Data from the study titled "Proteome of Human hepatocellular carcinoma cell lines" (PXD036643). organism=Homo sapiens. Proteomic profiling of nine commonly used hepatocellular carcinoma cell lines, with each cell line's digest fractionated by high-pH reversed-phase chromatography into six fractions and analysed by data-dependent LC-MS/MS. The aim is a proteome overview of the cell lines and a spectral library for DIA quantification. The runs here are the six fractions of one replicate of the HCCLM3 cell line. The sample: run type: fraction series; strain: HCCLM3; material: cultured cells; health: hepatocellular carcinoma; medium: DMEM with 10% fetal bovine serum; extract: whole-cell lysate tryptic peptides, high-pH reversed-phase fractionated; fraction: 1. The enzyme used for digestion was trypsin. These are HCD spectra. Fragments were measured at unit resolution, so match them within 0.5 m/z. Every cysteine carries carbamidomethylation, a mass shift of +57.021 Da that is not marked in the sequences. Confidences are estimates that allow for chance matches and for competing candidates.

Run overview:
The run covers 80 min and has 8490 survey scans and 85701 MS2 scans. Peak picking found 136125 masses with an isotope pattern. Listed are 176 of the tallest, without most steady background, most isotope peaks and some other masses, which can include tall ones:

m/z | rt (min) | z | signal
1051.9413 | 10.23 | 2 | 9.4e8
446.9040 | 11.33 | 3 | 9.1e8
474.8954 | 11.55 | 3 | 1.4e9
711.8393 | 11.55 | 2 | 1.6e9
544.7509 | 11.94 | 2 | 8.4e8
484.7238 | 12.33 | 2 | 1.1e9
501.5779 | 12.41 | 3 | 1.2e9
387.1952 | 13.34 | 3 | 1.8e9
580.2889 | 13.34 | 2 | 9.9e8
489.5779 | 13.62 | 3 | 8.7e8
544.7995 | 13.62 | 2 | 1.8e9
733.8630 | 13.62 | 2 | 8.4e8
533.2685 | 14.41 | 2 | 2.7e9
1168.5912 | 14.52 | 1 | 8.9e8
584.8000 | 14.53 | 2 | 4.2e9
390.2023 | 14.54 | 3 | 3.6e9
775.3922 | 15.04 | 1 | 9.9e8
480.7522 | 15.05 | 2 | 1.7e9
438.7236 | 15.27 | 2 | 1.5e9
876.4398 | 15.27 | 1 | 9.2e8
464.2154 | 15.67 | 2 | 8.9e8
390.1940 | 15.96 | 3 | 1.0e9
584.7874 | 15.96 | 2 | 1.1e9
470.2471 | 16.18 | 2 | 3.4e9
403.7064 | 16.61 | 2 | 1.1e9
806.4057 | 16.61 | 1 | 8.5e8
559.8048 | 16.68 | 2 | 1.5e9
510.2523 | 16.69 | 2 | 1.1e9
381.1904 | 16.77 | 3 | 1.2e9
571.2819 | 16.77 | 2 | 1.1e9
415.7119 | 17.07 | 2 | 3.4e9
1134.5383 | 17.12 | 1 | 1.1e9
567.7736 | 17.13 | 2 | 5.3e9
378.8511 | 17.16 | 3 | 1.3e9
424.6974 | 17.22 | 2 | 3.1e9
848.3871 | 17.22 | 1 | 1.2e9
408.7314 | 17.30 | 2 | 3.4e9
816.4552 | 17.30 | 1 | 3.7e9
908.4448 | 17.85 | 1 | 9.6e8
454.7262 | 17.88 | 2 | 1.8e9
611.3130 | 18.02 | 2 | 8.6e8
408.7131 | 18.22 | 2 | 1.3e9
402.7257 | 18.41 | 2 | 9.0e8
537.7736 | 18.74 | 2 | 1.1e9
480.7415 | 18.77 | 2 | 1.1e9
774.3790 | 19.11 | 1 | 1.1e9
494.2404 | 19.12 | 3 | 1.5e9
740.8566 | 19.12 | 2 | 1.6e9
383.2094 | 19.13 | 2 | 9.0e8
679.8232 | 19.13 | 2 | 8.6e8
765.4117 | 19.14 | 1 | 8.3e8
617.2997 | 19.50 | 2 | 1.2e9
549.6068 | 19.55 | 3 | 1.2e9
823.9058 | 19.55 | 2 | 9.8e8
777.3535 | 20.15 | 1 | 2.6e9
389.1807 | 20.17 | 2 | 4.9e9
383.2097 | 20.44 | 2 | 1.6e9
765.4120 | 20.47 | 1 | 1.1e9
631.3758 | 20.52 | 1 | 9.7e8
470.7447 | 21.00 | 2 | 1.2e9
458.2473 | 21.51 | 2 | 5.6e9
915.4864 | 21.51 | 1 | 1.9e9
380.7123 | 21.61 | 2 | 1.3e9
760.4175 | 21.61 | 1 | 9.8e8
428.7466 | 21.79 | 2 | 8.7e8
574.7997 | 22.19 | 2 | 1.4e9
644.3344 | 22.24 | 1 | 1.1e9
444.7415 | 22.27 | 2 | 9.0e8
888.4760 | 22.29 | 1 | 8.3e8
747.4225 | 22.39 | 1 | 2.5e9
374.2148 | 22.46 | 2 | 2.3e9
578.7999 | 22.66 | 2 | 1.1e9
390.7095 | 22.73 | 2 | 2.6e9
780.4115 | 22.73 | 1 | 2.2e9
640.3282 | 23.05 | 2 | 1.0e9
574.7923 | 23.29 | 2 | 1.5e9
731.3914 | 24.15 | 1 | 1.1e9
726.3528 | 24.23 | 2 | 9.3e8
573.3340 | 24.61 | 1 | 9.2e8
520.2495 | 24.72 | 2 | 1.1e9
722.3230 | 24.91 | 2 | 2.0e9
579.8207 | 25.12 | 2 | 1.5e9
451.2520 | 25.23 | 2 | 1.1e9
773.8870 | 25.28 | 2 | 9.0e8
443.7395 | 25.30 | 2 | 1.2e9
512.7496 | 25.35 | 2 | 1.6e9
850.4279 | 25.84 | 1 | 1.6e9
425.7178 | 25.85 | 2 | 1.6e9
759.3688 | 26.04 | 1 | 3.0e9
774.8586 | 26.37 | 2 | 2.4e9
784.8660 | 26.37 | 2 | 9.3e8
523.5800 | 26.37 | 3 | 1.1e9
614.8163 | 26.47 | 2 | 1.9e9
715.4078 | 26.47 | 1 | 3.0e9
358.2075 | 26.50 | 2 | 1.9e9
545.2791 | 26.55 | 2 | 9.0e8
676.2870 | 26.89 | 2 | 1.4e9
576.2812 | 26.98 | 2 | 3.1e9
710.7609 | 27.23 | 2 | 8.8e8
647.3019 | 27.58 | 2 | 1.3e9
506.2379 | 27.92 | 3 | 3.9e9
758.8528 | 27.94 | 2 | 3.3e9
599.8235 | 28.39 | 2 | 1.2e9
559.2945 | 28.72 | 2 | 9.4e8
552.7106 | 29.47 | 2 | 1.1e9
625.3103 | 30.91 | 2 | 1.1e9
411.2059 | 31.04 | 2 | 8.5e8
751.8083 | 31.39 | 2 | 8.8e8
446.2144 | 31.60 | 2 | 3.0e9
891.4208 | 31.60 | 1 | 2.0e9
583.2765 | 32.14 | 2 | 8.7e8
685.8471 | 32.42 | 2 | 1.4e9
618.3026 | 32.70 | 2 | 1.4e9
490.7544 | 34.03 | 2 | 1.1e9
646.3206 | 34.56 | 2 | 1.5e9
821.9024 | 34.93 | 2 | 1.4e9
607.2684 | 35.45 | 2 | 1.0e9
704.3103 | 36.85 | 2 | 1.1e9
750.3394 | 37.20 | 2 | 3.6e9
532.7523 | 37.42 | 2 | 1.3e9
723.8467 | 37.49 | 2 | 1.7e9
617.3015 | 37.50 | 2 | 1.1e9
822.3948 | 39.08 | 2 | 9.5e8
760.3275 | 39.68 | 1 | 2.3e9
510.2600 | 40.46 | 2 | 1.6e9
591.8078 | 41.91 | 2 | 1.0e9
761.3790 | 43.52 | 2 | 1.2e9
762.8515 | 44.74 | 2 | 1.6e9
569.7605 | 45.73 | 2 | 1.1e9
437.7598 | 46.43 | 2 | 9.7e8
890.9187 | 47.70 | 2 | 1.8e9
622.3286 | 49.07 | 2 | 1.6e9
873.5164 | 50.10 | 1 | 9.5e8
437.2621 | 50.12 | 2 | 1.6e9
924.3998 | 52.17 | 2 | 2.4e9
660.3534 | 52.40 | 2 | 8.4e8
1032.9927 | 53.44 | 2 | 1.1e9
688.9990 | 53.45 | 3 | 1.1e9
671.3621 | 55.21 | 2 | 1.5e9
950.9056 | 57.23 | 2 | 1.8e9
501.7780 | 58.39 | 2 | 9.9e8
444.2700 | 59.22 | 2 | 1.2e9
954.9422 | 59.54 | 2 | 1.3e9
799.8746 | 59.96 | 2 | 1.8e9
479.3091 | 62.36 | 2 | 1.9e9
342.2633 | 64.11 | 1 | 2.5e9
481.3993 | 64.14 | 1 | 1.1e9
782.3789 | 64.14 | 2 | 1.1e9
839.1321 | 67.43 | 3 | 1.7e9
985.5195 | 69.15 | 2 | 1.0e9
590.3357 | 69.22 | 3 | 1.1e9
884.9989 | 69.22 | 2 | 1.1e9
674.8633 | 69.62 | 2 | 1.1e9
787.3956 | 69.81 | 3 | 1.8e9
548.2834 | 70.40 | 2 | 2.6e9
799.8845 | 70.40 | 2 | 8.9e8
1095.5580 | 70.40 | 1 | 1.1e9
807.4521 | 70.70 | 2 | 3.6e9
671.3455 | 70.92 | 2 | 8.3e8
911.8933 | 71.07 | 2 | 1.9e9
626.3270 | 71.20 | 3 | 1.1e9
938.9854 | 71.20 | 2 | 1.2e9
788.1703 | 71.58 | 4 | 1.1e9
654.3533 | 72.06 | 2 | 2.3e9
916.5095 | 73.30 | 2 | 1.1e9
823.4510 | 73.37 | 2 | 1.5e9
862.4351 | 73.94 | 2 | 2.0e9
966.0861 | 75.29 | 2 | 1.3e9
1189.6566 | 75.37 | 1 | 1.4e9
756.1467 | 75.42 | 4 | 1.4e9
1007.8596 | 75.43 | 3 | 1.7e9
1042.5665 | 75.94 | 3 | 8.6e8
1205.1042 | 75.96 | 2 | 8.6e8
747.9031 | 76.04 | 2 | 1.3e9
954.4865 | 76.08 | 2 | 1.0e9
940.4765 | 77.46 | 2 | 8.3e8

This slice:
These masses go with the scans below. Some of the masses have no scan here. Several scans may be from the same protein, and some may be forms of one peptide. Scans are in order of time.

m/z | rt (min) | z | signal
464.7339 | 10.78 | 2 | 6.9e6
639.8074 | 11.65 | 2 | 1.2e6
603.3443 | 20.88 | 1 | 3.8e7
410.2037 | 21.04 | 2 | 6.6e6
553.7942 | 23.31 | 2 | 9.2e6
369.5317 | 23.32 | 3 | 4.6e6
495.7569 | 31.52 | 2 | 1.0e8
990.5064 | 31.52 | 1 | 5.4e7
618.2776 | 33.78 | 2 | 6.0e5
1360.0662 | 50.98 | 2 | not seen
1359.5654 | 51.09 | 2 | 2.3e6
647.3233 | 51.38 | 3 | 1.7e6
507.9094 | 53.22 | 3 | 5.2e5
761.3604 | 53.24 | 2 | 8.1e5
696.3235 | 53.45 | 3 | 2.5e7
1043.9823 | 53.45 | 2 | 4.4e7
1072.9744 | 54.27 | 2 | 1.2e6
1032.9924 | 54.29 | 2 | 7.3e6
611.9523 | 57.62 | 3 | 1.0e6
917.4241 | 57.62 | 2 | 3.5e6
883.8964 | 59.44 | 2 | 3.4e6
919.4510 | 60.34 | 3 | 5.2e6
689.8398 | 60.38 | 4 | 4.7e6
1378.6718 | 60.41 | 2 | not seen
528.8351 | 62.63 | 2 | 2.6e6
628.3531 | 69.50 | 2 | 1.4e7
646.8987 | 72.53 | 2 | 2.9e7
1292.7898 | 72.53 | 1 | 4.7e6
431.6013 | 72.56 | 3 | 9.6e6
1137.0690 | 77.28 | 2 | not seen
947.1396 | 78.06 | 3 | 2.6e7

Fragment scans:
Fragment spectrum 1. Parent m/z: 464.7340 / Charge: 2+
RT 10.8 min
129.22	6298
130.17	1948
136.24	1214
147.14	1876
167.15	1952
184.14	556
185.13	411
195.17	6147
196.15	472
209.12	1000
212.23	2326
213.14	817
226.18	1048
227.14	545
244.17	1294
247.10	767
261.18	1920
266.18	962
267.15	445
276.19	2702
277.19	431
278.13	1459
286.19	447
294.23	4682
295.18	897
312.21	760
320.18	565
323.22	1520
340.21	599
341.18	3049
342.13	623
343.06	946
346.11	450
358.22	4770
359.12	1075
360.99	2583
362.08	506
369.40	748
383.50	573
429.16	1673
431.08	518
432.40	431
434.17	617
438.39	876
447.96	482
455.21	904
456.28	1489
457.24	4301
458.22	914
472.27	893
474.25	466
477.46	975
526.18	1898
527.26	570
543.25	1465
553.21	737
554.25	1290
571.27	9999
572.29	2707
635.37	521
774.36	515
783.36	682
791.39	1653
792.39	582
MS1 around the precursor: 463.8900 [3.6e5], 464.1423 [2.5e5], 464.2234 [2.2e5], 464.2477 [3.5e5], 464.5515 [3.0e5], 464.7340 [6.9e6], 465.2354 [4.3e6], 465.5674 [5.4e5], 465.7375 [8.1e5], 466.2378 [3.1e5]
What each peak is:
  147.14 y1 +K
  261.18 y2 +N
  358.22 y3 +P
  472.27 y4 +N
  635.37 y5 +Y
  791.39 y7 +GV
  195.17 b2 +HG
  294.23 b3 +V
  457.24 b4 +Y
  571.27 b5 +N
  129.22 y1-H2O
  244.17 y2-NH3
  340.21 y3-H2O
  341.18 y3-NH3
  455.21 y4-NH3
  774.36 y7-NH3
  276.19 b3-H2O
  553.21 b5-H2O
  554.25 b5-NH3
  167.15 a2
  266.18 a3
  543.25 a5
  136.24 immonium Y
  359.12 y3 isotope
  458.22 b4 isotope
  572.29 b5 isotope
  792.39 y7 isotope
First choice: HGVYNPNK
Est. probability: 99%
From: Malate dehydrogenase, mitochondrial (MDH2, P40926)

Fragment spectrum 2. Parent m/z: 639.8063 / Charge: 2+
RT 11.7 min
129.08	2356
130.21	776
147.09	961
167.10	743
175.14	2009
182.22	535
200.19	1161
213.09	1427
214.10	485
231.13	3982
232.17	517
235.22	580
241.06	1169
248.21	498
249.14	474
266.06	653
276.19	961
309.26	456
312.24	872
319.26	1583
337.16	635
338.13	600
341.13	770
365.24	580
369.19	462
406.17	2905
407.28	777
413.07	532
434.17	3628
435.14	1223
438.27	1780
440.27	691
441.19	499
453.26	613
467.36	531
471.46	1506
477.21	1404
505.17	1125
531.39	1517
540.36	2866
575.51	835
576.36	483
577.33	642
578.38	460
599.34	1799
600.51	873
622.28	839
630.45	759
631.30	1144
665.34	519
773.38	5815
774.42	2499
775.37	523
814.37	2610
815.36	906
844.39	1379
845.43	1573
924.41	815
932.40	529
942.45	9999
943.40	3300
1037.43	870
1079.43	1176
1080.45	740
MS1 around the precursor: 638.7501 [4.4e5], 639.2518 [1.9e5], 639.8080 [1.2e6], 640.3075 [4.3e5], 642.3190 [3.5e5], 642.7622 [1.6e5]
What each peak is:
  147.09 y1 +K
  248.21 y2 +T
  577.33 y5 +TEV
  845.43 y7 +MD(+21.98)
  942.45 y8 +P
  1079.43 y9 +H
  540.36 y9++
  200.19 b2 +AK
  337.16 b3 +H
  434.17 b4 +P
  932.40 b8
  129.08 y1-H2O
  231.13 y2-NH3
  924.41 y8-H2O
  531.39 y9-H2O++
  182.22 b2-H2O
  319.26 b3-H2O
  309.26 a3
  435.14 b4 isotope
  943.40 y8 isotope
  1080.45 y9 isotope
First choice: AKHPMDTEVTK with a sodium ion in place of a proton (+21.982 Da) (unlocalised)
Est. probability: 90%
From: AP-2 complex subunit alpha-2 (AP2A2, O94973)

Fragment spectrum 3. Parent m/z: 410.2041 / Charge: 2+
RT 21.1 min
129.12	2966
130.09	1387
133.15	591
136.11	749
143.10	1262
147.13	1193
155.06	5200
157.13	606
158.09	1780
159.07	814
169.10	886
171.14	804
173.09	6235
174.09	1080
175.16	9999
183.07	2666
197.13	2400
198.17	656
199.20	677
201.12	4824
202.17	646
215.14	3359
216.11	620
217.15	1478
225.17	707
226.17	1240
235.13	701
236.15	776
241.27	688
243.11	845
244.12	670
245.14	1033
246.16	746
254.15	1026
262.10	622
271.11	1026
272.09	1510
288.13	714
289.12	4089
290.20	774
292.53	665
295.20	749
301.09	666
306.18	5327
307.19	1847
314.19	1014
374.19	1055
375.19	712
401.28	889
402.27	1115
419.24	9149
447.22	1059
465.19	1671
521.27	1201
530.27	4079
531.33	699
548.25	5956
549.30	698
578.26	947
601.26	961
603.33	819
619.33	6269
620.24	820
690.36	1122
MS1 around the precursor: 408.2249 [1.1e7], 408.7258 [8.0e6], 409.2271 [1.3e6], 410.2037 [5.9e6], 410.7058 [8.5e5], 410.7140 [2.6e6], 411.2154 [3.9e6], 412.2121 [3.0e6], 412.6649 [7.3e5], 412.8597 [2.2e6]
What each peak is:
  175.16 y1 +R
  306.18 y2 +M
  419.24 y3 +I
  548.25 y4 +E
  619.33 y5 +A
  690.36 y6 +A
  201.12 b2 +EA
  272.09 b3 +A
  157.13 y1-H2O
  158.09 y1-NH3
  288.13 y2-H2O
  289.12 y2-NH3
  402.27 y3-NH3
  183.07 b2-H2O
  254.15 b3-H2O
  173.09 a2
  549.30 y4 isotope
  620.24 y5 isotope
First choice: EAAEIMR
Est. probability: 99%
From: MAP kinase-activated protein kinase 3 (MAPKAPK3, Q16644)

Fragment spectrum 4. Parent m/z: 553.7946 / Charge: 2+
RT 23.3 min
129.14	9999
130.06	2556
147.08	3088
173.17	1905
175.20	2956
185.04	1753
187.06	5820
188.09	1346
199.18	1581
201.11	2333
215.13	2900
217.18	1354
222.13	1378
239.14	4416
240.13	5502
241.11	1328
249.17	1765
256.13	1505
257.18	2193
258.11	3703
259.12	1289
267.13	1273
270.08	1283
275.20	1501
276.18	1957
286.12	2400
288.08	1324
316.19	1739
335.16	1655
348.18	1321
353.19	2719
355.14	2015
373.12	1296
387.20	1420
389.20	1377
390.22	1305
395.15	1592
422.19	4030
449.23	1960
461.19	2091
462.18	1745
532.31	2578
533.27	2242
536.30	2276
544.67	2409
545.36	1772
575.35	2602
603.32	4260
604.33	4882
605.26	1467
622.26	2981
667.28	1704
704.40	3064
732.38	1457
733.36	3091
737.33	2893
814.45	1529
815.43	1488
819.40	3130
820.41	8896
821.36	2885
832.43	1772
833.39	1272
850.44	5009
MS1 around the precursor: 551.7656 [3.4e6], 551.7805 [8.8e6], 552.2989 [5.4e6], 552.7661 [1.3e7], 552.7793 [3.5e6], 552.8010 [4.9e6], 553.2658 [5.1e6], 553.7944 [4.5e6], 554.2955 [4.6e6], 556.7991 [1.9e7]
What each peak is:
  147.08 y1 +K
  275.20 y2 +Q
  422.19 y3 +F
  276.18 y4++ +E
  622.26 y5 +A
  737.33 y6 +D
  850.44 y7 +L
  257.18 b2 +QK
  832.43 b7
  129.14 y1-H2O
  258.11 y2-NH3
  239.14 b2-H2O
  240.13 b2-NH3
  353.19 b3-NH3
  667.28 b6-H2O
  814.45 b7-H2O
  544.67 precursor-H2O++
First choice: QKLDAEFQK
Est. probability: 99%
From: PRKR-interacting protein 1 (PRKRIP1, Q9H875)

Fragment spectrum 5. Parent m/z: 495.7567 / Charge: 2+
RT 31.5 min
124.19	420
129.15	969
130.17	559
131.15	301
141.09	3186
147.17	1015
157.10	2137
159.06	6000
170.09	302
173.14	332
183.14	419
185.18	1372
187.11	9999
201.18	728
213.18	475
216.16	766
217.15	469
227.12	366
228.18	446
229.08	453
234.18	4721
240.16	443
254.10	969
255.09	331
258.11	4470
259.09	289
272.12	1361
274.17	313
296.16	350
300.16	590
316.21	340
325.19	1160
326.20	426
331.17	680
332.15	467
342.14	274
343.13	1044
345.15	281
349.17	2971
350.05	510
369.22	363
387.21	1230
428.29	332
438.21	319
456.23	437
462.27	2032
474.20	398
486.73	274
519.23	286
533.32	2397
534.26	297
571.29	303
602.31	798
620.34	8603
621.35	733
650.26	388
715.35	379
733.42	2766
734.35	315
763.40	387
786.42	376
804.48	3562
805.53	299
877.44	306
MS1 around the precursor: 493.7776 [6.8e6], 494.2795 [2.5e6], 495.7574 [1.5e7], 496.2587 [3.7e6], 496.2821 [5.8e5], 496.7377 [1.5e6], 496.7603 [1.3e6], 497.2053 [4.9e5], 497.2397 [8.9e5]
What each peak is:
  147.17 y1 +K
  234.18 y2 +S
  349.17 y3 +D
  462.27 y4 +L
  533.32 y5 +A
  620.34 y6 +S
  733.42 y7 +L
  804.48 y8 +A
  187.11 b2 +GE
  258.11 b3 +A
  129.15 y1-H2O
  216.16 y2-H2O
  331.17 y3-H2O
  602.31 y6-H2O
  715.35 y7-H2O
  786.42 y8-H2O
  240.16 b3-H2O
  159.06 a2
  343.13 a4
  350.05 y3 isotope
  534.26 y5 isotope
  621.35 y6 isotope
  734.35 y7 isotope
  805.53 y8 isotope
First choice: GEALSALDSK
Est. probability: 99%
From: Vesicle-trafficking protein SEC22b (SEC22B, O75396)

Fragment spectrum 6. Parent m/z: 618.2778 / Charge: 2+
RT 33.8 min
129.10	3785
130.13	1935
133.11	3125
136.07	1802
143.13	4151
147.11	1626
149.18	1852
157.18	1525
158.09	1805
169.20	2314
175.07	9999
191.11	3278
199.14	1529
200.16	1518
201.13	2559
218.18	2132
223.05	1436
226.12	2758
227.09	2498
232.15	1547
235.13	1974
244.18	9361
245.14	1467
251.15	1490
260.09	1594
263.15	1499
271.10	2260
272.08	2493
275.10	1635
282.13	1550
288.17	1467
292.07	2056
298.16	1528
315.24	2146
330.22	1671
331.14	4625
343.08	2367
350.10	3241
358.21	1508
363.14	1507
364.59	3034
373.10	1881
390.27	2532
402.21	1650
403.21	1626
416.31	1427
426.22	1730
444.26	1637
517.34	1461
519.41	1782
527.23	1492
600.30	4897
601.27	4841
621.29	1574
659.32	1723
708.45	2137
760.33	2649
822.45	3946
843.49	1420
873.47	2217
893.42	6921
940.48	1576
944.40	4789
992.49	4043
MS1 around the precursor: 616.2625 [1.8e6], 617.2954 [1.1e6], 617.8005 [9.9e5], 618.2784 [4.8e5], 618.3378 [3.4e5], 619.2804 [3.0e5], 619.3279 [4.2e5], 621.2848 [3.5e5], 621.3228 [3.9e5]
What each peak is:
  175.07 y1 +R
  517.34 y4 +NID
  760.33 y6 +NE
  873.47 y7 +L
  944.40 y8 +A
  292.07 b2 +MC
  363.14 b3 +A
  157.18 y1-H2O
  158.09 y1-NH3
  272.08 y2-H2O
First choice: MCALNENIDR
Est. probability: 99%
From: Pantothenate kinase 1 (PANK1, Q8TE04)

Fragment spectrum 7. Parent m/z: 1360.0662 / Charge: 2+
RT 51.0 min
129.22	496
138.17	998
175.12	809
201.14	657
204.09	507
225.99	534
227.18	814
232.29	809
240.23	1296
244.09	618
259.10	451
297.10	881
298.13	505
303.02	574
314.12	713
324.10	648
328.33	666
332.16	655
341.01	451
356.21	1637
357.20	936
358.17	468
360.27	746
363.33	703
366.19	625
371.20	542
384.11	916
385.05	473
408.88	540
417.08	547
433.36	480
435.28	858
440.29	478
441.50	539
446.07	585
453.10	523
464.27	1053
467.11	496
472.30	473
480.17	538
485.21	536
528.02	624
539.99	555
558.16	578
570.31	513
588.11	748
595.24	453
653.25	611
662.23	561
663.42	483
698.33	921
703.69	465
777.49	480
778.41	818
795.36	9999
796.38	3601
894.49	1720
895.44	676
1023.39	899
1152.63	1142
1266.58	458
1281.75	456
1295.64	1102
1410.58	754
What each peak is:
  175.12 y1 +R
  232.29 y2 +G
  363.33 y3 +M
  464.27 y4 +T
  698.33 y6 +SF
  795.36 y7 +P
  894.49 y8 +V
  1023.39 y9 +E
  1152.63 y10 +E
  1281.75 y11 +E
  1410.58 y12 +E
  778.41 y7-NH3
  240.23 b2-H2O
  297.10 b3-H2O
  384.11 b4-H2O
  472.30 b5-NH3
  558.16 b6-H2O
  796.38 y7 isotope
  895.44 y8 isotope
First choice: EQGSSSSAEASGTEEEEEVPSFTMGR picked at isotope +1
Est. probability: 90%
From: PRKR-interacting protein 1 (PRKRIP1, Q9H875)

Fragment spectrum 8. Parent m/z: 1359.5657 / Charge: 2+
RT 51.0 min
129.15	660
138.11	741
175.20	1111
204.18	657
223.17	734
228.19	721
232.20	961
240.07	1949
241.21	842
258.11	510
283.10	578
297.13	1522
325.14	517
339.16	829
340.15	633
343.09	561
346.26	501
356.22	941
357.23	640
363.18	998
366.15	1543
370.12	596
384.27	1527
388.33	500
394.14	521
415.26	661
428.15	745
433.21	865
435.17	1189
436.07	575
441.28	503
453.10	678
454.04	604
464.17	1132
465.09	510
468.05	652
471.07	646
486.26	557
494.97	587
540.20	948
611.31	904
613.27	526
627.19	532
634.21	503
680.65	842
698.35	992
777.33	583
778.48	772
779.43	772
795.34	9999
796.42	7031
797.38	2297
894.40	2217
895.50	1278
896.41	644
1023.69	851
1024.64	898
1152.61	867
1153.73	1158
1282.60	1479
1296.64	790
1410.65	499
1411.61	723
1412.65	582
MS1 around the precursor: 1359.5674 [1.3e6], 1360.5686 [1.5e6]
What each peak is:
  175.20 y1 +R
  232.20 y2 +G
  363.18 y3 +M
  464.17 y4 +T
  611.31 y5 +F
  698.35 y6 +S
  795.34 y7 +P
  894.40 y8 +V
  1023.69 y9 +E
  1152.61 y10 +E
  1410.65 y12 +EE
  258.11 b2 +EQ
  346.26 y3-NH3
  777.33 y7-H2O
  778.48 y7-NH3
  240.07 b2-H2O
  297.13 b3-H2O
  384.27 b4-H2O
  471.07 b5-H2O
  895.50 y8 isotope
First choice: EQGSSSSAEASGTEEEEEVPSFTMGR
Est. probability: 90%
From: PRKR-interacting protein 1 (PRKRIP1, Q9H875)

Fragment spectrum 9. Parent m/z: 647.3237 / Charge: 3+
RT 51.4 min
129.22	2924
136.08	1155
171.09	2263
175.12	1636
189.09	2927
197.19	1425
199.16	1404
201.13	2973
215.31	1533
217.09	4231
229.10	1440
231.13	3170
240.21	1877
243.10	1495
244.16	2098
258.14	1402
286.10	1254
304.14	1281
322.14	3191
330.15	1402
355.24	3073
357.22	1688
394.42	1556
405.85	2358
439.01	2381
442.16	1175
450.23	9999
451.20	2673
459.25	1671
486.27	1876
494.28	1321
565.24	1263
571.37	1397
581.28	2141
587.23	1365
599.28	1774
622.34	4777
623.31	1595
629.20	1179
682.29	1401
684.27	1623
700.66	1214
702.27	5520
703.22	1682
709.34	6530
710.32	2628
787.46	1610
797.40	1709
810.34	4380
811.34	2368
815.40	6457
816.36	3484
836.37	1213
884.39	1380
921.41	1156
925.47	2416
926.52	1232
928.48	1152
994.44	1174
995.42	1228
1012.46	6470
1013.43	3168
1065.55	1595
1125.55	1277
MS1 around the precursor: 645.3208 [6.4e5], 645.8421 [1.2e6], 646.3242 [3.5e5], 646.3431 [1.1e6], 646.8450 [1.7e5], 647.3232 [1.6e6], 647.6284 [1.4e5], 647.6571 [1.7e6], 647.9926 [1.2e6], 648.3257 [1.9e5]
What each peak is:
  450.23 y3 +FRK
  565.24 y4 +D
  622.34 y5 +G
  709.34 y6 +S
  355.24 y6++
  810.34 y7 +T
  405.85 y7++
  925.47 y8 +D
  1012.46 y9 +S
  1125.55 y10 +I
  217.09 b2 +TD
  330.15 b3 +L
  459.25 b4 +E
  587.23 b5 +K
  702.27 b6 +D
  815.40 b7 +I
  928.48 b8 +I
  994.44 y9-H2O
  995.42 y9-NH3
  684.27 b6-H2O
  189.09 a2
  451.20 y3 isotope
  623.31 y5 isotope
  703.22 b6 isotope
  710.32 y6 isotope
  811.34 y7 isotope
  816.36 b7 isotope
  926.52 y8 isotope
  1013.43 y9 isotope
First choice: TDLEKDIISDTSGDFRK
Est. probability: 99%
From: Annexin A2 (ANXA2, P07355) (or a close relative)

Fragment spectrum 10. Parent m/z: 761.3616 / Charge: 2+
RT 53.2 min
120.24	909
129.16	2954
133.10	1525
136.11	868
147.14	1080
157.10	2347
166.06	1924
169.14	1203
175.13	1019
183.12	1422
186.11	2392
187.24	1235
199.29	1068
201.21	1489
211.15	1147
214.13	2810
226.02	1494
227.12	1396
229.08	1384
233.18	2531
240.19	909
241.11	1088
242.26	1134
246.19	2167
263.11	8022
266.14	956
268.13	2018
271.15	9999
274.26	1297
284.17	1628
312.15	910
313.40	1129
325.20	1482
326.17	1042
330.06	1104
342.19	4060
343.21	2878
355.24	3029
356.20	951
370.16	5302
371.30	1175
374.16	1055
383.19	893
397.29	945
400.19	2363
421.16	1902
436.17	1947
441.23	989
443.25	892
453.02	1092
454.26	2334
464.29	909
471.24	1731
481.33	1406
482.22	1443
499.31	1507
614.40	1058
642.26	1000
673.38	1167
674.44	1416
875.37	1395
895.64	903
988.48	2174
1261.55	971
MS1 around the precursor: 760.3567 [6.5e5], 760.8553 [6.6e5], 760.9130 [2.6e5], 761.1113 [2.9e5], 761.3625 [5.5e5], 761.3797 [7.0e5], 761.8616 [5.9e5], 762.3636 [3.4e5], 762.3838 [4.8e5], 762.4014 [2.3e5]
What each peak is:
  147.14 y1 +K
  284.17 y2 +H
  875.37 y8
  988.48 y9 +L
  1261.55 y11 +CL
  421.16 b3 +FLC
  129.16 y1-H2O
  266.14 y2-H2O
  233.18 a2
First choice: FLCLLDGSNMSHK
Est. probability: 90%
From: tRNA (guanosine(18)-2'-O)-methyltransferase TARBP1 (TARBP1, Q13395)

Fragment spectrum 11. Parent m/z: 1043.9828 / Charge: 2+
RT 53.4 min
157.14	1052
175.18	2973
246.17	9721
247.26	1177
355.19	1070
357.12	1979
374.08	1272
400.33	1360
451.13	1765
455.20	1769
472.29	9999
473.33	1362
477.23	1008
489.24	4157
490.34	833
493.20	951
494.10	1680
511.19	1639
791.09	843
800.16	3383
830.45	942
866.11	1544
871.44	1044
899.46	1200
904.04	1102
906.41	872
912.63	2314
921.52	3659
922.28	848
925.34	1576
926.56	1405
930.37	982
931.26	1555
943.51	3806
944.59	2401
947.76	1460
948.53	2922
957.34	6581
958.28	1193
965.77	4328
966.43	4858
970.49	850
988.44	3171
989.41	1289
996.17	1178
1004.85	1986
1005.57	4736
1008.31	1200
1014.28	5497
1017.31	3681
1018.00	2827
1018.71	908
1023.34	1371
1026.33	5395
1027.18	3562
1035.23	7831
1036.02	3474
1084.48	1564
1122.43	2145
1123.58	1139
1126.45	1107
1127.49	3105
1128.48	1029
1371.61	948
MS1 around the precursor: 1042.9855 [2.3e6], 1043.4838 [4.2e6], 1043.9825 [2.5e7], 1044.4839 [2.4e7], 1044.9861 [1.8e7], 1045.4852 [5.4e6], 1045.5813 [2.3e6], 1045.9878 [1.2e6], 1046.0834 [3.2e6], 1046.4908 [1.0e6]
What each peak is:
  175.18 y1 +R
  246.17 y2 +A
  489.24 y4 +QD
  830.45 y7 +LID
  1122.43 y9 +YE
  866.11 y15++
  930.37 y16++ +E
  966.43 y17++ +A
  357.12 b3 +RAE
  472.29 b4 +D
  800.16 b14++
  157.14 y1-H2O
  455.20 b4-NH3
  511.19 b5-H2O
  921.52 b16++ or y16-H2O++
  1035.23 precursor-H2O++
  473.33 b4 isotope
  490.34 y4 isotope
  1123.58 y9 isotope
First choice: RAEDGSVIDYELIDQDAR + a sodium ion in place of a proton (+21.982 Da) (site open)
Est. probability: 90%
From: Annexin A2 (ANXA2, P07355)

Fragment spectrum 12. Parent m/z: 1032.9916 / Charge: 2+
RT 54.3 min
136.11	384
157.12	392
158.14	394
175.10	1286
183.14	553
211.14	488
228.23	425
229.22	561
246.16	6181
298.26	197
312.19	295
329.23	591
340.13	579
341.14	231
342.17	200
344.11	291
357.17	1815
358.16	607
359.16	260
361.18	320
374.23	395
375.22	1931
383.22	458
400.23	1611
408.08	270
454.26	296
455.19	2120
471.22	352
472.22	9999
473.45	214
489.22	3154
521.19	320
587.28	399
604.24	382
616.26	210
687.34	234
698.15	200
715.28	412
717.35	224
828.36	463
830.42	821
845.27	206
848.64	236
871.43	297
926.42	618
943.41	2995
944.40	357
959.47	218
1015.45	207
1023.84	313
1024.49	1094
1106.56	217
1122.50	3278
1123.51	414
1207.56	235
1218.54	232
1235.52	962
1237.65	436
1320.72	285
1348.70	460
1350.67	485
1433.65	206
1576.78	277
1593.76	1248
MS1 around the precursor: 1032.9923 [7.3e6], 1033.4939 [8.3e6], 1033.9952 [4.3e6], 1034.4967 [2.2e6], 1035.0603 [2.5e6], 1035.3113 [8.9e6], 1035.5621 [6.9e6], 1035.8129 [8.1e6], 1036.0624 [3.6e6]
Compared with scan 11, the neutral mass is about 21.98 Da lighter. Recurring here: scan 11's b3, b4, y1, y2, y4, y7 and y9.
What each peak is:
  175.10 y1 +R
  246.16 y2 +A
  361.18 y3 +D
  489.22 y4 +Q
  604.24 y5 +D
  717.35 y6 +I
  830.42 y7 +L
  959.47 y8 +E
  1122.50 y9 +Y
  1237.65 y10 +D
  1350.67 y11 +I
  1593.76 y14 +GSV
  357.17 b3 +RAE
  472.22 b4 +D
  616.26 b6 +GS
  715.28 b7 +V
  828.36 b8 +I
  943.41 b9 +D
  1106.56 b10 +Y
  1235.52 b11 +E
  1348.70 b12 +L
  157.12 y1-H2O
  158.14 y1-NH3
  344.11 y3-NH3
  471.22 y4-H2O
  587.28 y5-NH3
  211.14 b2-NH3
  340.13 b3-NH3
  454.26 b4-H2O
  455.19 b4-NH3
  698.15 b7-NH3
  926.42 b9-NH3
  1218.54 b11-NH3
  329.23 a3
  687.34 a7
  1207.56 a11
  1320.72 a12
  136.11 immonium Y
  358.16 b3 isotope
  944.40 b9 isotope
  1123.51 y9 isotope
First choice: RAEDGSVIDYELIDQDAR
Est. probability: 99%
From: Annexin A2 (ANXA2, P07355)

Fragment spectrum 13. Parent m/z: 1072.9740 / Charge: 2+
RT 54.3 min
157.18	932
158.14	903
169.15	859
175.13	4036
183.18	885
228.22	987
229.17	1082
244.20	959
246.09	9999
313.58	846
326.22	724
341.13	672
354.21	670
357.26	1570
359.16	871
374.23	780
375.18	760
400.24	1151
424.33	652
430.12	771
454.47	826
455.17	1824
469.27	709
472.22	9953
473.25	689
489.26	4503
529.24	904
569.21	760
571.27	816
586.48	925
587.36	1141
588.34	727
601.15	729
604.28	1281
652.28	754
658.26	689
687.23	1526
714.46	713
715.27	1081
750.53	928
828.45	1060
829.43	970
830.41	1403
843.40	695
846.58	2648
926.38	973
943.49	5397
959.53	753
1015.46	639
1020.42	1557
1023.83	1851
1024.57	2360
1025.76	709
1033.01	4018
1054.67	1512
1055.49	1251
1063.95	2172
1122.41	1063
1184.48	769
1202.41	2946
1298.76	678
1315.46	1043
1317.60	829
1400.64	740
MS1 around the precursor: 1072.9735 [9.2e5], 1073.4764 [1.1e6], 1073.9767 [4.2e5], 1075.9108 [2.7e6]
Relative to scan 12, this peptide measures about 79.96 Da heavier. Recurring here: scan 12's b8, b9, y1, y2, y4, y5, y7 and y8. Moved by the same mass: scan 12's b11 to 1315.46, y9 to 1202.41, y10 to 1317.60.
What each peak is:
  175.13 y1 +R
  246.09 y2 +A
  489.26 y4 +QD
  604.28 y5 +D
  830.41 y7 +LI
  959.53 y8 +E
  1202.41 y9 +Y(+79.97)
  1317.60 y10 +D
  228.22 b2 +RA
  357.26 b3 +E
  472.22 b4 +D
  529.24 b5 +G
  715.27 b7 +SV
  828.45 b8 +I
  943.49 b9 +D
  1315.46 b11 +Y(+79.97)E
  658.26 b11++
  157.18 y1-H2O
  229.17 y2-NH3
  1184.48 y9-H2O
  455.17 b4-NH3
  926.38 b9-NH3
  1400.64 a12
  1063.95 precursor-H2O++
  473.25 b4 isotope
First choice: RAEDGSVIDY(+79.97)ELIDQDAR
Est. probability: 99%
From: Annexin A2 (ANXA2, P07355)

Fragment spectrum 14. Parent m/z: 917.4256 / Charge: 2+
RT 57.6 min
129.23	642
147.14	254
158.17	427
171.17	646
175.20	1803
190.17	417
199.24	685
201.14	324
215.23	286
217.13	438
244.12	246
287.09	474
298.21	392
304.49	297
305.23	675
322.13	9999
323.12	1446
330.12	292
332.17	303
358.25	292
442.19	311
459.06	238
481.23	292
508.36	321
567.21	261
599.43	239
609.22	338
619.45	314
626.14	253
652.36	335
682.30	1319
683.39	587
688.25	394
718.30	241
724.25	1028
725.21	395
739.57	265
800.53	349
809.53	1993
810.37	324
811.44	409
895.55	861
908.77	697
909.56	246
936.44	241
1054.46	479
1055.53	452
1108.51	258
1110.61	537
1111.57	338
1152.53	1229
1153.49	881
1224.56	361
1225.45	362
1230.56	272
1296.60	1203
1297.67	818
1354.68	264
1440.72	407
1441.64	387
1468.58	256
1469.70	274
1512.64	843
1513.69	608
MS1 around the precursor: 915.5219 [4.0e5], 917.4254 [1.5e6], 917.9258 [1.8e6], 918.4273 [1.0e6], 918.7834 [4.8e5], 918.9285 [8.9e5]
Relative to scan 9, the neutral mass is about 106.11 Da lighter. Shared peaks include scan 9's b2 and b3. Moved by the same mass: scan 9's b5 to 481.23 (b4 here).
What each peak is:
  175.20 y1 +R
  322.13 y2 +F
  682.30 y6
  1110.61 y10
  809.53 y14++
  217.13 b2 +TD
  330.12 b3 +L
  481.23 b4 +E(+21.98)
  609.22 b5 +K
  724.25 b6 +D
  1152.53 b10
  1512.64 b14
  158.17 y1-NH3
  305.23 y2-NH3
  683.39 y6 isotope
  725.21 b6 isotope
  1111.57 y10 isotope
  1153.49 b10 isotope
  1513.69 b14 isotope
First choice: TDLEKDIISDTSGDFR and a sodium ion in place of a proton (+21.982 Da), position not fixed by the fragments
Est. probability: 90%
From: Annexin A2 (ANXA2, P07355) (or a close relative)

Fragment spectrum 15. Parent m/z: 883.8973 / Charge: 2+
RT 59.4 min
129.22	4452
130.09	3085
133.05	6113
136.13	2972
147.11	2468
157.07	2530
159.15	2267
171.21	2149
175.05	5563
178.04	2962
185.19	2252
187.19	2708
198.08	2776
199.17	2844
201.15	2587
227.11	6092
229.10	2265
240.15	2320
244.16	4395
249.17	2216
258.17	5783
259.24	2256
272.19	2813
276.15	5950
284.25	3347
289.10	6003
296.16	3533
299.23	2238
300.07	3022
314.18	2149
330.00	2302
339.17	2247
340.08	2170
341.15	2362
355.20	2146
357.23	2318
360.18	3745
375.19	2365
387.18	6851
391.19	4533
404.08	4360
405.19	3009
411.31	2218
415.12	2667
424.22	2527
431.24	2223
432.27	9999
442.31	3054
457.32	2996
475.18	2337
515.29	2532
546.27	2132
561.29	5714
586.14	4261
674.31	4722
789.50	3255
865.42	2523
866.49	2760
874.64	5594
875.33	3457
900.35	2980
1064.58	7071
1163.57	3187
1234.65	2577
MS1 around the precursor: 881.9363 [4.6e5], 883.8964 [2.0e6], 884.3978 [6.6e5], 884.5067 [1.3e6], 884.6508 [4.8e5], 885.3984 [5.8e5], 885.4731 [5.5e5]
What each peak is:
  147.11 y1 +K
  276.15 y2 +E
  375.19 y3 +V
  432.27 y4 +G
  561.29 y5 +E
  674.31 y6 +L
  789.50 y7 +D
  1064.58 y9 +FQ
  1163.57 y10 +V
  1234.65 y11 +A
  357.23 y3-H2O
  415.12 y4-NH3
  227.11 b2-H2O
  387.18 b3-H2O
  515.29 b4-H2O
  586.14 b5-H2O
  874.64 precursor-H2O++
First choice: EDCQAVFQDLEGVEK
Est. probability: 99%
From: Oxidative stress-induced growth inhibitor 1 (OSGIN1, Q9UJX0)

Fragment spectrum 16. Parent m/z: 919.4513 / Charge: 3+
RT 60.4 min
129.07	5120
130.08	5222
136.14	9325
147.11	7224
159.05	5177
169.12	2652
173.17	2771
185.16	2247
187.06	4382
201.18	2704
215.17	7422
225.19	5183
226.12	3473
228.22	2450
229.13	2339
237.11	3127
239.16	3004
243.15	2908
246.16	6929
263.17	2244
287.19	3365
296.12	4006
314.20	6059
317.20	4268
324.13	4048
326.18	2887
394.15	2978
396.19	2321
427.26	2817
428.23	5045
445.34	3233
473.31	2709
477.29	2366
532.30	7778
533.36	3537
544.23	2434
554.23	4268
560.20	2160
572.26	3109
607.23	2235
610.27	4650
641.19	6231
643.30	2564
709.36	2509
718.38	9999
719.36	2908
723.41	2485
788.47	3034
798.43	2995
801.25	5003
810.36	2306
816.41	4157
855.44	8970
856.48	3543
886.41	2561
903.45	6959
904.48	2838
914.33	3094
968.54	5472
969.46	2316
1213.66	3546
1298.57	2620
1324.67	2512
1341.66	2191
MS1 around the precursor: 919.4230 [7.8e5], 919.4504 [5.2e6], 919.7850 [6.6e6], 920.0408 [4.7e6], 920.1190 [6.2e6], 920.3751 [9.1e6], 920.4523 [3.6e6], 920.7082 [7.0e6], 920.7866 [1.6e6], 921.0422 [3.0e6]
What each peak is:
  147.11 y1 +K
  246.16 y2 +V
  317.20 y3 +A
  445.34 y4 +Q
  532.30 y5 +S
  718.38 y6 +W
  855.44 y7 +H
  968.54 y8 +L
  1213.66 y10 +NM
  607.23 y10++
  1341.66 y11 +Q
  215.17 b2 +VD
  314.20 b3 +V
  477.29 b4 +Y
  816.41 b7 +TTH
  903.45 b8 +S
  129.07 y1-H2O
  228.22 y2-H2O
  427.26 y4-H2O
  1324.67 y11-NH3
  296.12 b3-H2O
  560.20 b5-H2O
  798.43 b7-H2O
  1298.57 b13-H2O
  187.06 a2
  428.23 y7++ or y4-NH3
  136.14 immonium Y
  159.05 immonium W
  533.36 y5 isotope
  719.36 y6 isotope
  856.48 y7 isotope
  904.48 b8 isotope
  969.46 y8 isotope
First choice: VDVYTTHSPAGTSVQNMLHWSQAVK
Est. probability: 99%
From: Lysosomal acid lipase/cholesteryl ester hydrolase (LIPA, P38571)

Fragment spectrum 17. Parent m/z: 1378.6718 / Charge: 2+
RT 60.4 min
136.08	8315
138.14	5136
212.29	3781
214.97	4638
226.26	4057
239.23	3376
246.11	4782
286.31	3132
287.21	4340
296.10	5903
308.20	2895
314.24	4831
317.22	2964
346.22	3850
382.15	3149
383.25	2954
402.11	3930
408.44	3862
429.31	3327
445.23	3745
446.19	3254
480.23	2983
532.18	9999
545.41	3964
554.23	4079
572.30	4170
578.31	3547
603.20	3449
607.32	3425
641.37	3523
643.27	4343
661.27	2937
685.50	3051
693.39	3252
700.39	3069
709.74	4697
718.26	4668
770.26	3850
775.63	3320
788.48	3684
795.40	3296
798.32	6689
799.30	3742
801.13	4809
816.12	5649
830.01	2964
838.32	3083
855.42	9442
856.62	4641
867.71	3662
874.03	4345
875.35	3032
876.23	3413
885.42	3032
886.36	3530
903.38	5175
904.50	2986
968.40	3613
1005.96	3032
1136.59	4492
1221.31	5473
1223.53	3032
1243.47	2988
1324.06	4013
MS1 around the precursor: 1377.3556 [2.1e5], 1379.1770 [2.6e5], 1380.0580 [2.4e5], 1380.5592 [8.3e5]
Same neutral mass as scan 16, in a different charge state and at about the same time. Recurring here: scan 16's b8, y2, y3, y4, y5, y6, y7 and y8.
What each peak is:
  246.11 y2 +VK
  317.22 y3 +A
  445.23 y4 +Q
  532.18 y5 +S
  718.26 y6 +W
  855.42 y7 +H
  968.40 y8 +L
  214.97 b2 +VD
  578.31 b5 +VYT
  903.38 b8 +THS
  296.10 b3-H2O
  661.27 b6-H2O
  798.32 b7-H2O
  136.08 immonium Y
  799.30 b7-H2O isotope
  856.62 y7 isotope
  904.50 b8 isotope
First choice: VDVYTTHSPAGTSVQNMLHWSQAVK
Est. probability: 99%
From: Lysosomal acid lipase/cholesteryl ester hydrolase (LIPA, P38571)

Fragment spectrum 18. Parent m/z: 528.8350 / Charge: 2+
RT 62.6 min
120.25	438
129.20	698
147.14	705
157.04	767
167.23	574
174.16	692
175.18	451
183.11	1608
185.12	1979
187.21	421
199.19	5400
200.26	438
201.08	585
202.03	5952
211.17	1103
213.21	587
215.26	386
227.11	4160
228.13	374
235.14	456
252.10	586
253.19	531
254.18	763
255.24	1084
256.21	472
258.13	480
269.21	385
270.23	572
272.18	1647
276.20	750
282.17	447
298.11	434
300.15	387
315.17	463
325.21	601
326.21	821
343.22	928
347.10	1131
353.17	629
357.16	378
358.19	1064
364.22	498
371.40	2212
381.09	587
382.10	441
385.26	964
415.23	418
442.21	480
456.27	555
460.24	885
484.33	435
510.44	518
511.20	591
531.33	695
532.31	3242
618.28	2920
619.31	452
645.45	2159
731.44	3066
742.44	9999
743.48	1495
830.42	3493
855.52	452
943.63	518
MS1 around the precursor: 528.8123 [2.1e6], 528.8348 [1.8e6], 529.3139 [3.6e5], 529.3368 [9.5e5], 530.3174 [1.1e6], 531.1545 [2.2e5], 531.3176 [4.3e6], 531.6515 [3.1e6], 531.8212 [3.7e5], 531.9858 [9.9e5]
What each peak is:
  147.14 y1 +K
  276.20 y2 +E
  347.10 y3 +A
  460.24 y4 +L
  531.33 y5 +A
  618.28 y6 +S
  731.44 y7 +L
  830.42 y8 +V
  943.63 y9 +L
  227.11 b2 +LL
  326.21 b3 +V
  258.13 y2-H2O
  442.21 y4-H2O
  199.19 a2
  298.11 a3
  619.31 y6 isotope
First choice: LLVLSALAEK
Est. probability: 99%
From: tRNA (guanosine(18)-2'-O)-methyltransferase TARBP1 (TARBP1, Q13395)

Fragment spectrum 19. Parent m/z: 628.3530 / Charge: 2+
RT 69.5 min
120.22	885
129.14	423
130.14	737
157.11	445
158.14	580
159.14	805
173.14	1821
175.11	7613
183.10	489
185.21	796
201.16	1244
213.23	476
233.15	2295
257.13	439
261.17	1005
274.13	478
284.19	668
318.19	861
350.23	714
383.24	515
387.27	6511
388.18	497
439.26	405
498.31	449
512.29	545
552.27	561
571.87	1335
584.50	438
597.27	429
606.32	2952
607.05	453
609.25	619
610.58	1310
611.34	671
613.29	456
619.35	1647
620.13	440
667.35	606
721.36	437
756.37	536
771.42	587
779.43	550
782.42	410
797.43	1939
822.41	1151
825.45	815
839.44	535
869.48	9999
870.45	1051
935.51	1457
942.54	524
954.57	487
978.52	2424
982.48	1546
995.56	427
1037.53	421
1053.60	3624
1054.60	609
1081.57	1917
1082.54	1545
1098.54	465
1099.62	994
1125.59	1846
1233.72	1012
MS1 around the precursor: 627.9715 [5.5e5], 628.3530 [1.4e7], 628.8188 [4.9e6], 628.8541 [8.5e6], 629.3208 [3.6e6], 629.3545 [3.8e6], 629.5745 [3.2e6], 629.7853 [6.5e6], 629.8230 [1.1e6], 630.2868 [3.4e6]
What each peak is:
  175.11 y1 +R
  274.13 y2 +V
  387.27 y3 +I
  839.44 y7
  995.56 y9 +GV
  498.31 y9++
  571.87 y10++ +F
  261.17 b2 +IF
  318.19 b3 +G
  869.48 b8
  982.48 b9 +I
  1081.57 b10 +V
  157.11 y1-H2O
  158.14 y1-NH3
  257.13 y2-NH3
  721.36 y6-NH3
  822.41 y7-NH3
  978.52 y9-NH3
  1125.59 y10-NH3
  233.15 a2
  954.57 a9
  1053.60 a10
  120.22 immonium F
  388.18 y3 isotope
  870.45 b8 isotope
  1082.54 b10 isotope
First choice: IFGVTTLDIVR with a sodium ion in place of a proton (+21.982 Da) (unlocalised)
Est. probability: 90%
From: Malate dehydrogenase, mitochondrial (MDH2, P40926)

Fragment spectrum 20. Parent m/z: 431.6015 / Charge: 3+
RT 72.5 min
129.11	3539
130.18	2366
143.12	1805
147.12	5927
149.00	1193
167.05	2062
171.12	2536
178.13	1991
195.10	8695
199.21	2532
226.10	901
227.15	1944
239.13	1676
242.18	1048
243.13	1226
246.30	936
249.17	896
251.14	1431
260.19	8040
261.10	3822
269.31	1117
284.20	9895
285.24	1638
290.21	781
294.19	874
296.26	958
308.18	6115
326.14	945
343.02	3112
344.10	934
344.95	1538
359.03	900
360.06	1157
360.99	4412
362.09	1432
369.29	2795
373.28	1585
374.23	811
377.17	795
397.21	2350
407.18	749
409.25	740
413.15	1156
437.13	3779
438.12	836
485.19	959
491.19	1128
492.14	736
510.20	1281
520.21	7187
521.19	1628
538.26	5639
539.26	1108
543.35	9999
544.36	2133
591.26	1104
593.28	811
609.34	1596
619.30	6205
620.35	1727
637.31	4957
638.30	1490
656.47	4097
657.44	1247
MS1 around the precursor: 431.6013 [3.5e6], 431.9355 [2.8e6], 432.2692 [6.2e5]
What each peak is:
  147.12 y1 +K
  260.19 y2 +L
  373.28 y3 +L
  543.35 y5 +LG
  656.47 y6 +I
  195.10 b2 +GH
  308.18 b3 +L
  437.13 b4 +E
  538.26 b5 +T
  637.31 b6 +V
  129.11 y1-H2O
  242.18 y2-H2O
  243.13 y2-NH3
  290.21 b3-H2O
  520.21 b5-H2O
  167.05 a2
  409.25 a4
  438.12 b4 isotope
  521.19 b5-H2O isotope
  539.26 b5 isotope
  544.36 y5 isotope
  638.30 b6 isotope
  657.44 y6 isotope
First choice: GHLETVILGLLK
Est. probability: 99%
From: Annexin A2 (ANXA2, P07355) (or a close relative)

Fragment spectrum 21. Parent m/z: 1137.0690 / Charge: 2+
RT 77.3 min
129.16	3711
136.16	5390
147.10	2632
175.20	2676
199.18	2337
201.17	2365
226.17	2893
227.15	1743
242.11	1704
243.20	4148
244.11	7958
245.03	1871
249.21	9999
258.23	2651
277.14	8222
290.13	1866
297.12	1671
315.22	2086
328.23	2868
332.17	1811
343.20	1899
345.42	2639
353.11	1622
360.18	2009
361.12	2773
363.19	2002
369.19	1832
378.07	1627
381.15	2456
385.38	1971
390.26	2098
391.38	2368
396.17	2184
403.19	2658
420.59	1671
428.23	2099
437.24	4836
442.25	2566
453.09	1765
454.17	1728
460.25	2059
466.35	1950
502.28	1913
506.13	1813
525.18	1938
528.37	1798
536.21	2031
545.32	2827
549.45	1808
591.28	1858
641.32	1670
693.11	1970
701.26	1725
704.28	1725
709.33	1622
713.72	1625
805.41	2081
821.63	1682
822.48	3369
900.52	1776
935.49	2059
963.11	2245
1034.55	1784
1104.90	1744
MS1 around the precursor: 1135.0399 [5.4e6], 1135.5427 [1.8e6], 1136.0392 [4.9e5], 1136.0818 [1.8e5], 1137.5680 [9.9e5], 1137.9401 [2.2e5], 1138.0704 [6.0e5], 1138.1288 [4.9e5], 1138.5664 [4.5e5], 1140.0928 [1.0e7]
What each peak is:
  147.10 y1 +K
  244.11 y2 +P
  391.38 y3 +F
  822.48 y7
  935.49 y8 +L
  1034.55 y9 +V
  277.14 b2 +YI
  390.26 b3 +I
  704.28 b6 +EQG
  129.16 y1-H2O
  226.17 y2-H2O
  249.21 a2
First choice: YIIEQGVCYLVLCEAAFPK
Est. probability: 99%
From: Vesicle-trafficking protein SEC22b (SEC22B, O75396)

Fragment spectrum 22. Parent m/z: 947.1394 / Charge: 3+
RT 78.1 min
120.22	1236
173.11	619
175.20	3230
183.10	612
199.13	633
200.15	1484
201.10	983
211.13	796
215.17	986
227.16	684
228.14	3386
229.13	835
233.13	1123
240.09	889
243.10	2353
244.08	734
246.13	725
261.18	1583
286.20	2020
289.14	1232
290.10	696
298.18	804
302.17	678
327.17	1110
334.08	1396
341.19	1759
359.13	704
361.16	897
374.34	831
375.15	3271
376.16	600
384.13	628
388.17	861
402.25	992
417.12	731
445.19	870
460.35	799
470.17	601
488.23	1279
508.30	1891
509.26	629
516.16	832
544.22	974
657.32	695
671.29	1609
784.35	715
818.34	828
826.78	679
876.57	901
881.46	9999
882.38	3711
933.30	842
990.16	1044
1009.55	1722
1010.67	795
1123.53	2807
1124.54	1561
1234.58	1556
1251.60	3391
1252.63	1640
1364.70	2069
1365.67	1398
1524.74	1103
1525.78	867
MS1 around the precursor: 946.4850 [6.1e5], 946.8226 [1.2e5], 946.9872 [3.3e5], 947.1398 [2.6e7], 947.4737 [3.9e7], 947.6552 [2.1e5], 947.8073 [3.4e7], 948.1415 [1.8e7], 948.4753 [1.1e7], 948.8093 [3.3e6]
What each peak is:
  175.20 y1 +R
  361.16 y3 +AD
  508.30 y4 +F
  671.29 y5 +Y
  784.35 y6 +L
  881.46 y7 +P
  1009.55 y8 +K
  1123.53 y9 +N
  1251.60 y10 +Q
  1364.70 y11 +I
  1524.74 y12 +C
  826.78 y13++ +Q
  876.57 y14++ +V
  933.30 y15++ +L
  990.16 y16++ +N
  173.11 b2 +GD
  286.20 b3 +L
  375.15 b7++
  488.23 b9++ +LN
  1234.58 y10-NH3
  120.22 immonium F
  509.26 y4 isotope
  882.38 y7 isotope
  1010.67 y8 isotope
  1124.54 y9 isotope
  1252.63 y10 isotope
  1365.67 y11 isotope
  1525.78 y12 isotope
First choice: GDLEN(+0.98)AFLNLVQCIQNKPLYFADR
Est. probability: 55%
Alternatives: GDLENAFLN(+0.98)LVQCIQNKPLYFADR, 30%
Too few site-determining ions to place the modification firmly.
From: Annexin A2 (ANXA2, P07355)

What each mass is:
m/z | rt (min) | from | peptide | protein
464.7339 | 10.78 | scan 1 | HGVYNPNK | MDH2
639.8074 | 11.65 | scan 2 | AKHPMDTEVTK with a sodium ion in place of a proton (+21.982 Da) (unlocalised) | AP2A2
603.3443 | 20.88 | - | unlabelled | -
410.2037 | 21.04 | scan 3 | EAAEIMR | MAPKAPK3
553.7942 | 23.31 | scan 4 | QKLDAEFQK | PRKRIP1
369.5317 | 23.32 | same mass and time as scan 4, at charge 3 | QKLDAEFQK | PRKRIP1
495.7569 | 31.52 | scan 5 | GEALSALDSK | SEC22B
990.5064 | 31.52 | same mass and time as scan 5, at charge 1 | GEALSALDSK | SEC22B
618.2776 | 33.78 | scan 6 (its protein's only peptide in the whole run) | MCALNENIDR | PANK1 (rests on one peptide)
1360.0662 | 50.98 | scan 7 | EQGSSSSAEASGTEEEEEVPSFTMGR picked at isotope +1 | PRKRIP1
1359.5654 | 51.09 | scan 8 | EQGSSSSAEASGTEEEEEVPSFTMGR | PRKRIP1
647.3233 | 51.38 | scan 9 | TDLEKDIISDTSGDFRK | ANXA2 (or a close relative)
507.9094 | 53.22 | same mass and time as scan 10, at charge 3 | FLCLLDGSNMSHK | TARBP1
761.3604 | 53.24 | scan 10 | FLCLLDGSNMSHK | TARBP1
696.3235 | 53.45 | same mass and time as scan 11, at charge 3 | RAEDGSVIDYELIDQDAR with a sodium ion in place of a proton (+21.982 Da) (unlocalised) | ANXA2
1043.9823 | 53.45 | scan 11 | RAEDGSVIDYELIDQDAR and a sodium ion in place of a proton (+21.982 Da), position not fixed by the fragments | ANXA2
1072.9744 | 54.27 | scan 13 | RAEDGSVIDY(+79.97)ELIDQDAR | ANXA2
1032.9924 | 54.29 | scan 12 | RAEDGSVIDYELIDQDAR | ANXA2
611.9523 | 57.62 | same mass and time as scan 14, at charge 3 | TDLEKDIISDTSGDFR + a sodium ion in place of a proton (+21.982 Da) (site open) | ANXA2 (or a close relative)
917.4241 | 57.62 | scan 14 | TDLEKDIISDTSGDFR + a sodium ion in place of a proton (+21.982 Da) (site open) | ANXA2 (or a close relative)
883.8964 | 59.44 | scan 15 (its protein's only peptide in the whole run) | EDCQAVFQDLEGVEK | OSGIN1 (rests on one peptide)
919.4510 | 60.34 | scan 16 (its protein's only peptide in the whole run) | VDVYTTHSPAGTSVQNMLHWSQAVK | LIPA (rests on one peptide)
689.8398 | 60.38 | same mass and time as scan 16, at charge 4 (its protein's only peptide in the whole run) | VDVYTTHSPAGTSVQNMLHWSQAVK | LIPA (rests on one peptide)
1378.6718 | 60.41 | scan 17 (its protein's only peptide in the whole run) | VDVYTTHSPAGTSVQNMLHWSQAVK | LIPA (rests on one peptide)
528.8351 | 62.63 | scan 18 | LLVLSALAEK | TARBP1
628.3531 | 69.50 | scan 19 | IFGVTTLDIVR, carrying a sodium ion in place of a proton (+21.982 Da) at an undetermined site | MDH2
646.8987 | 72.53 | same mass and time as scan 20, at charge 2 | GHLETVILGLLK | ANXA2 (or a close relative)
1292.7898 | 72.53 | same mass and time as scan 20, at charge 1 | GHLETVILGLLK | ANXA2 (or a close relative)
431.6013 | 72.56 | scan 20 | GHLETVILGLLK | ANXA2 (or a close relative)
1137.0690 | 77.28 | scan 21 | YIIEQGVCYLVLCEAAFPK | SEC22B
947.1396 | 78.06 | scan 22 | GDLEN(+0.98)AFLNLVQCIQNKPLYFADR (site uncertain) | ANXA2

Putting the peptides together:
- Scans 1 and 19: 2 peptides of Malate dehydrogenase, mitochondrial (MDH2, P40926). These scans cover residues 158-176 of its 338 residues.
- Scans 4, 7 and 8: 2 peptides of PRKR-interacting protein 1 (PRKRIP1, Q9H875). These scans cover residues 103-111 and 159-184 of its 184 residues.
- Scans 5 and 21: 2 peptides of Vesicle-trafficking protein SEC22b (SEC22B, O75396). These scans cover residues 63-81 and 160-169 of its 215 residues.
- Scans 9, 11, 12, 13, 14, 20 and 22: 5 peptides of Annexin A2 (ANXA2, P07355). These scans cover residues 93-104, 153-169, 179-196 and 250-273 of its 339 residues. 3 of the peptides could also come from a close relative.
- Scans 10 and 18: 2 peptides of tRNA (guanosine(18)-2'-O)-methyltransferase TARBP1 (TARBP1, Q13395). These scans cover residues 230-239 and 1123-1135 of its 1621 residues.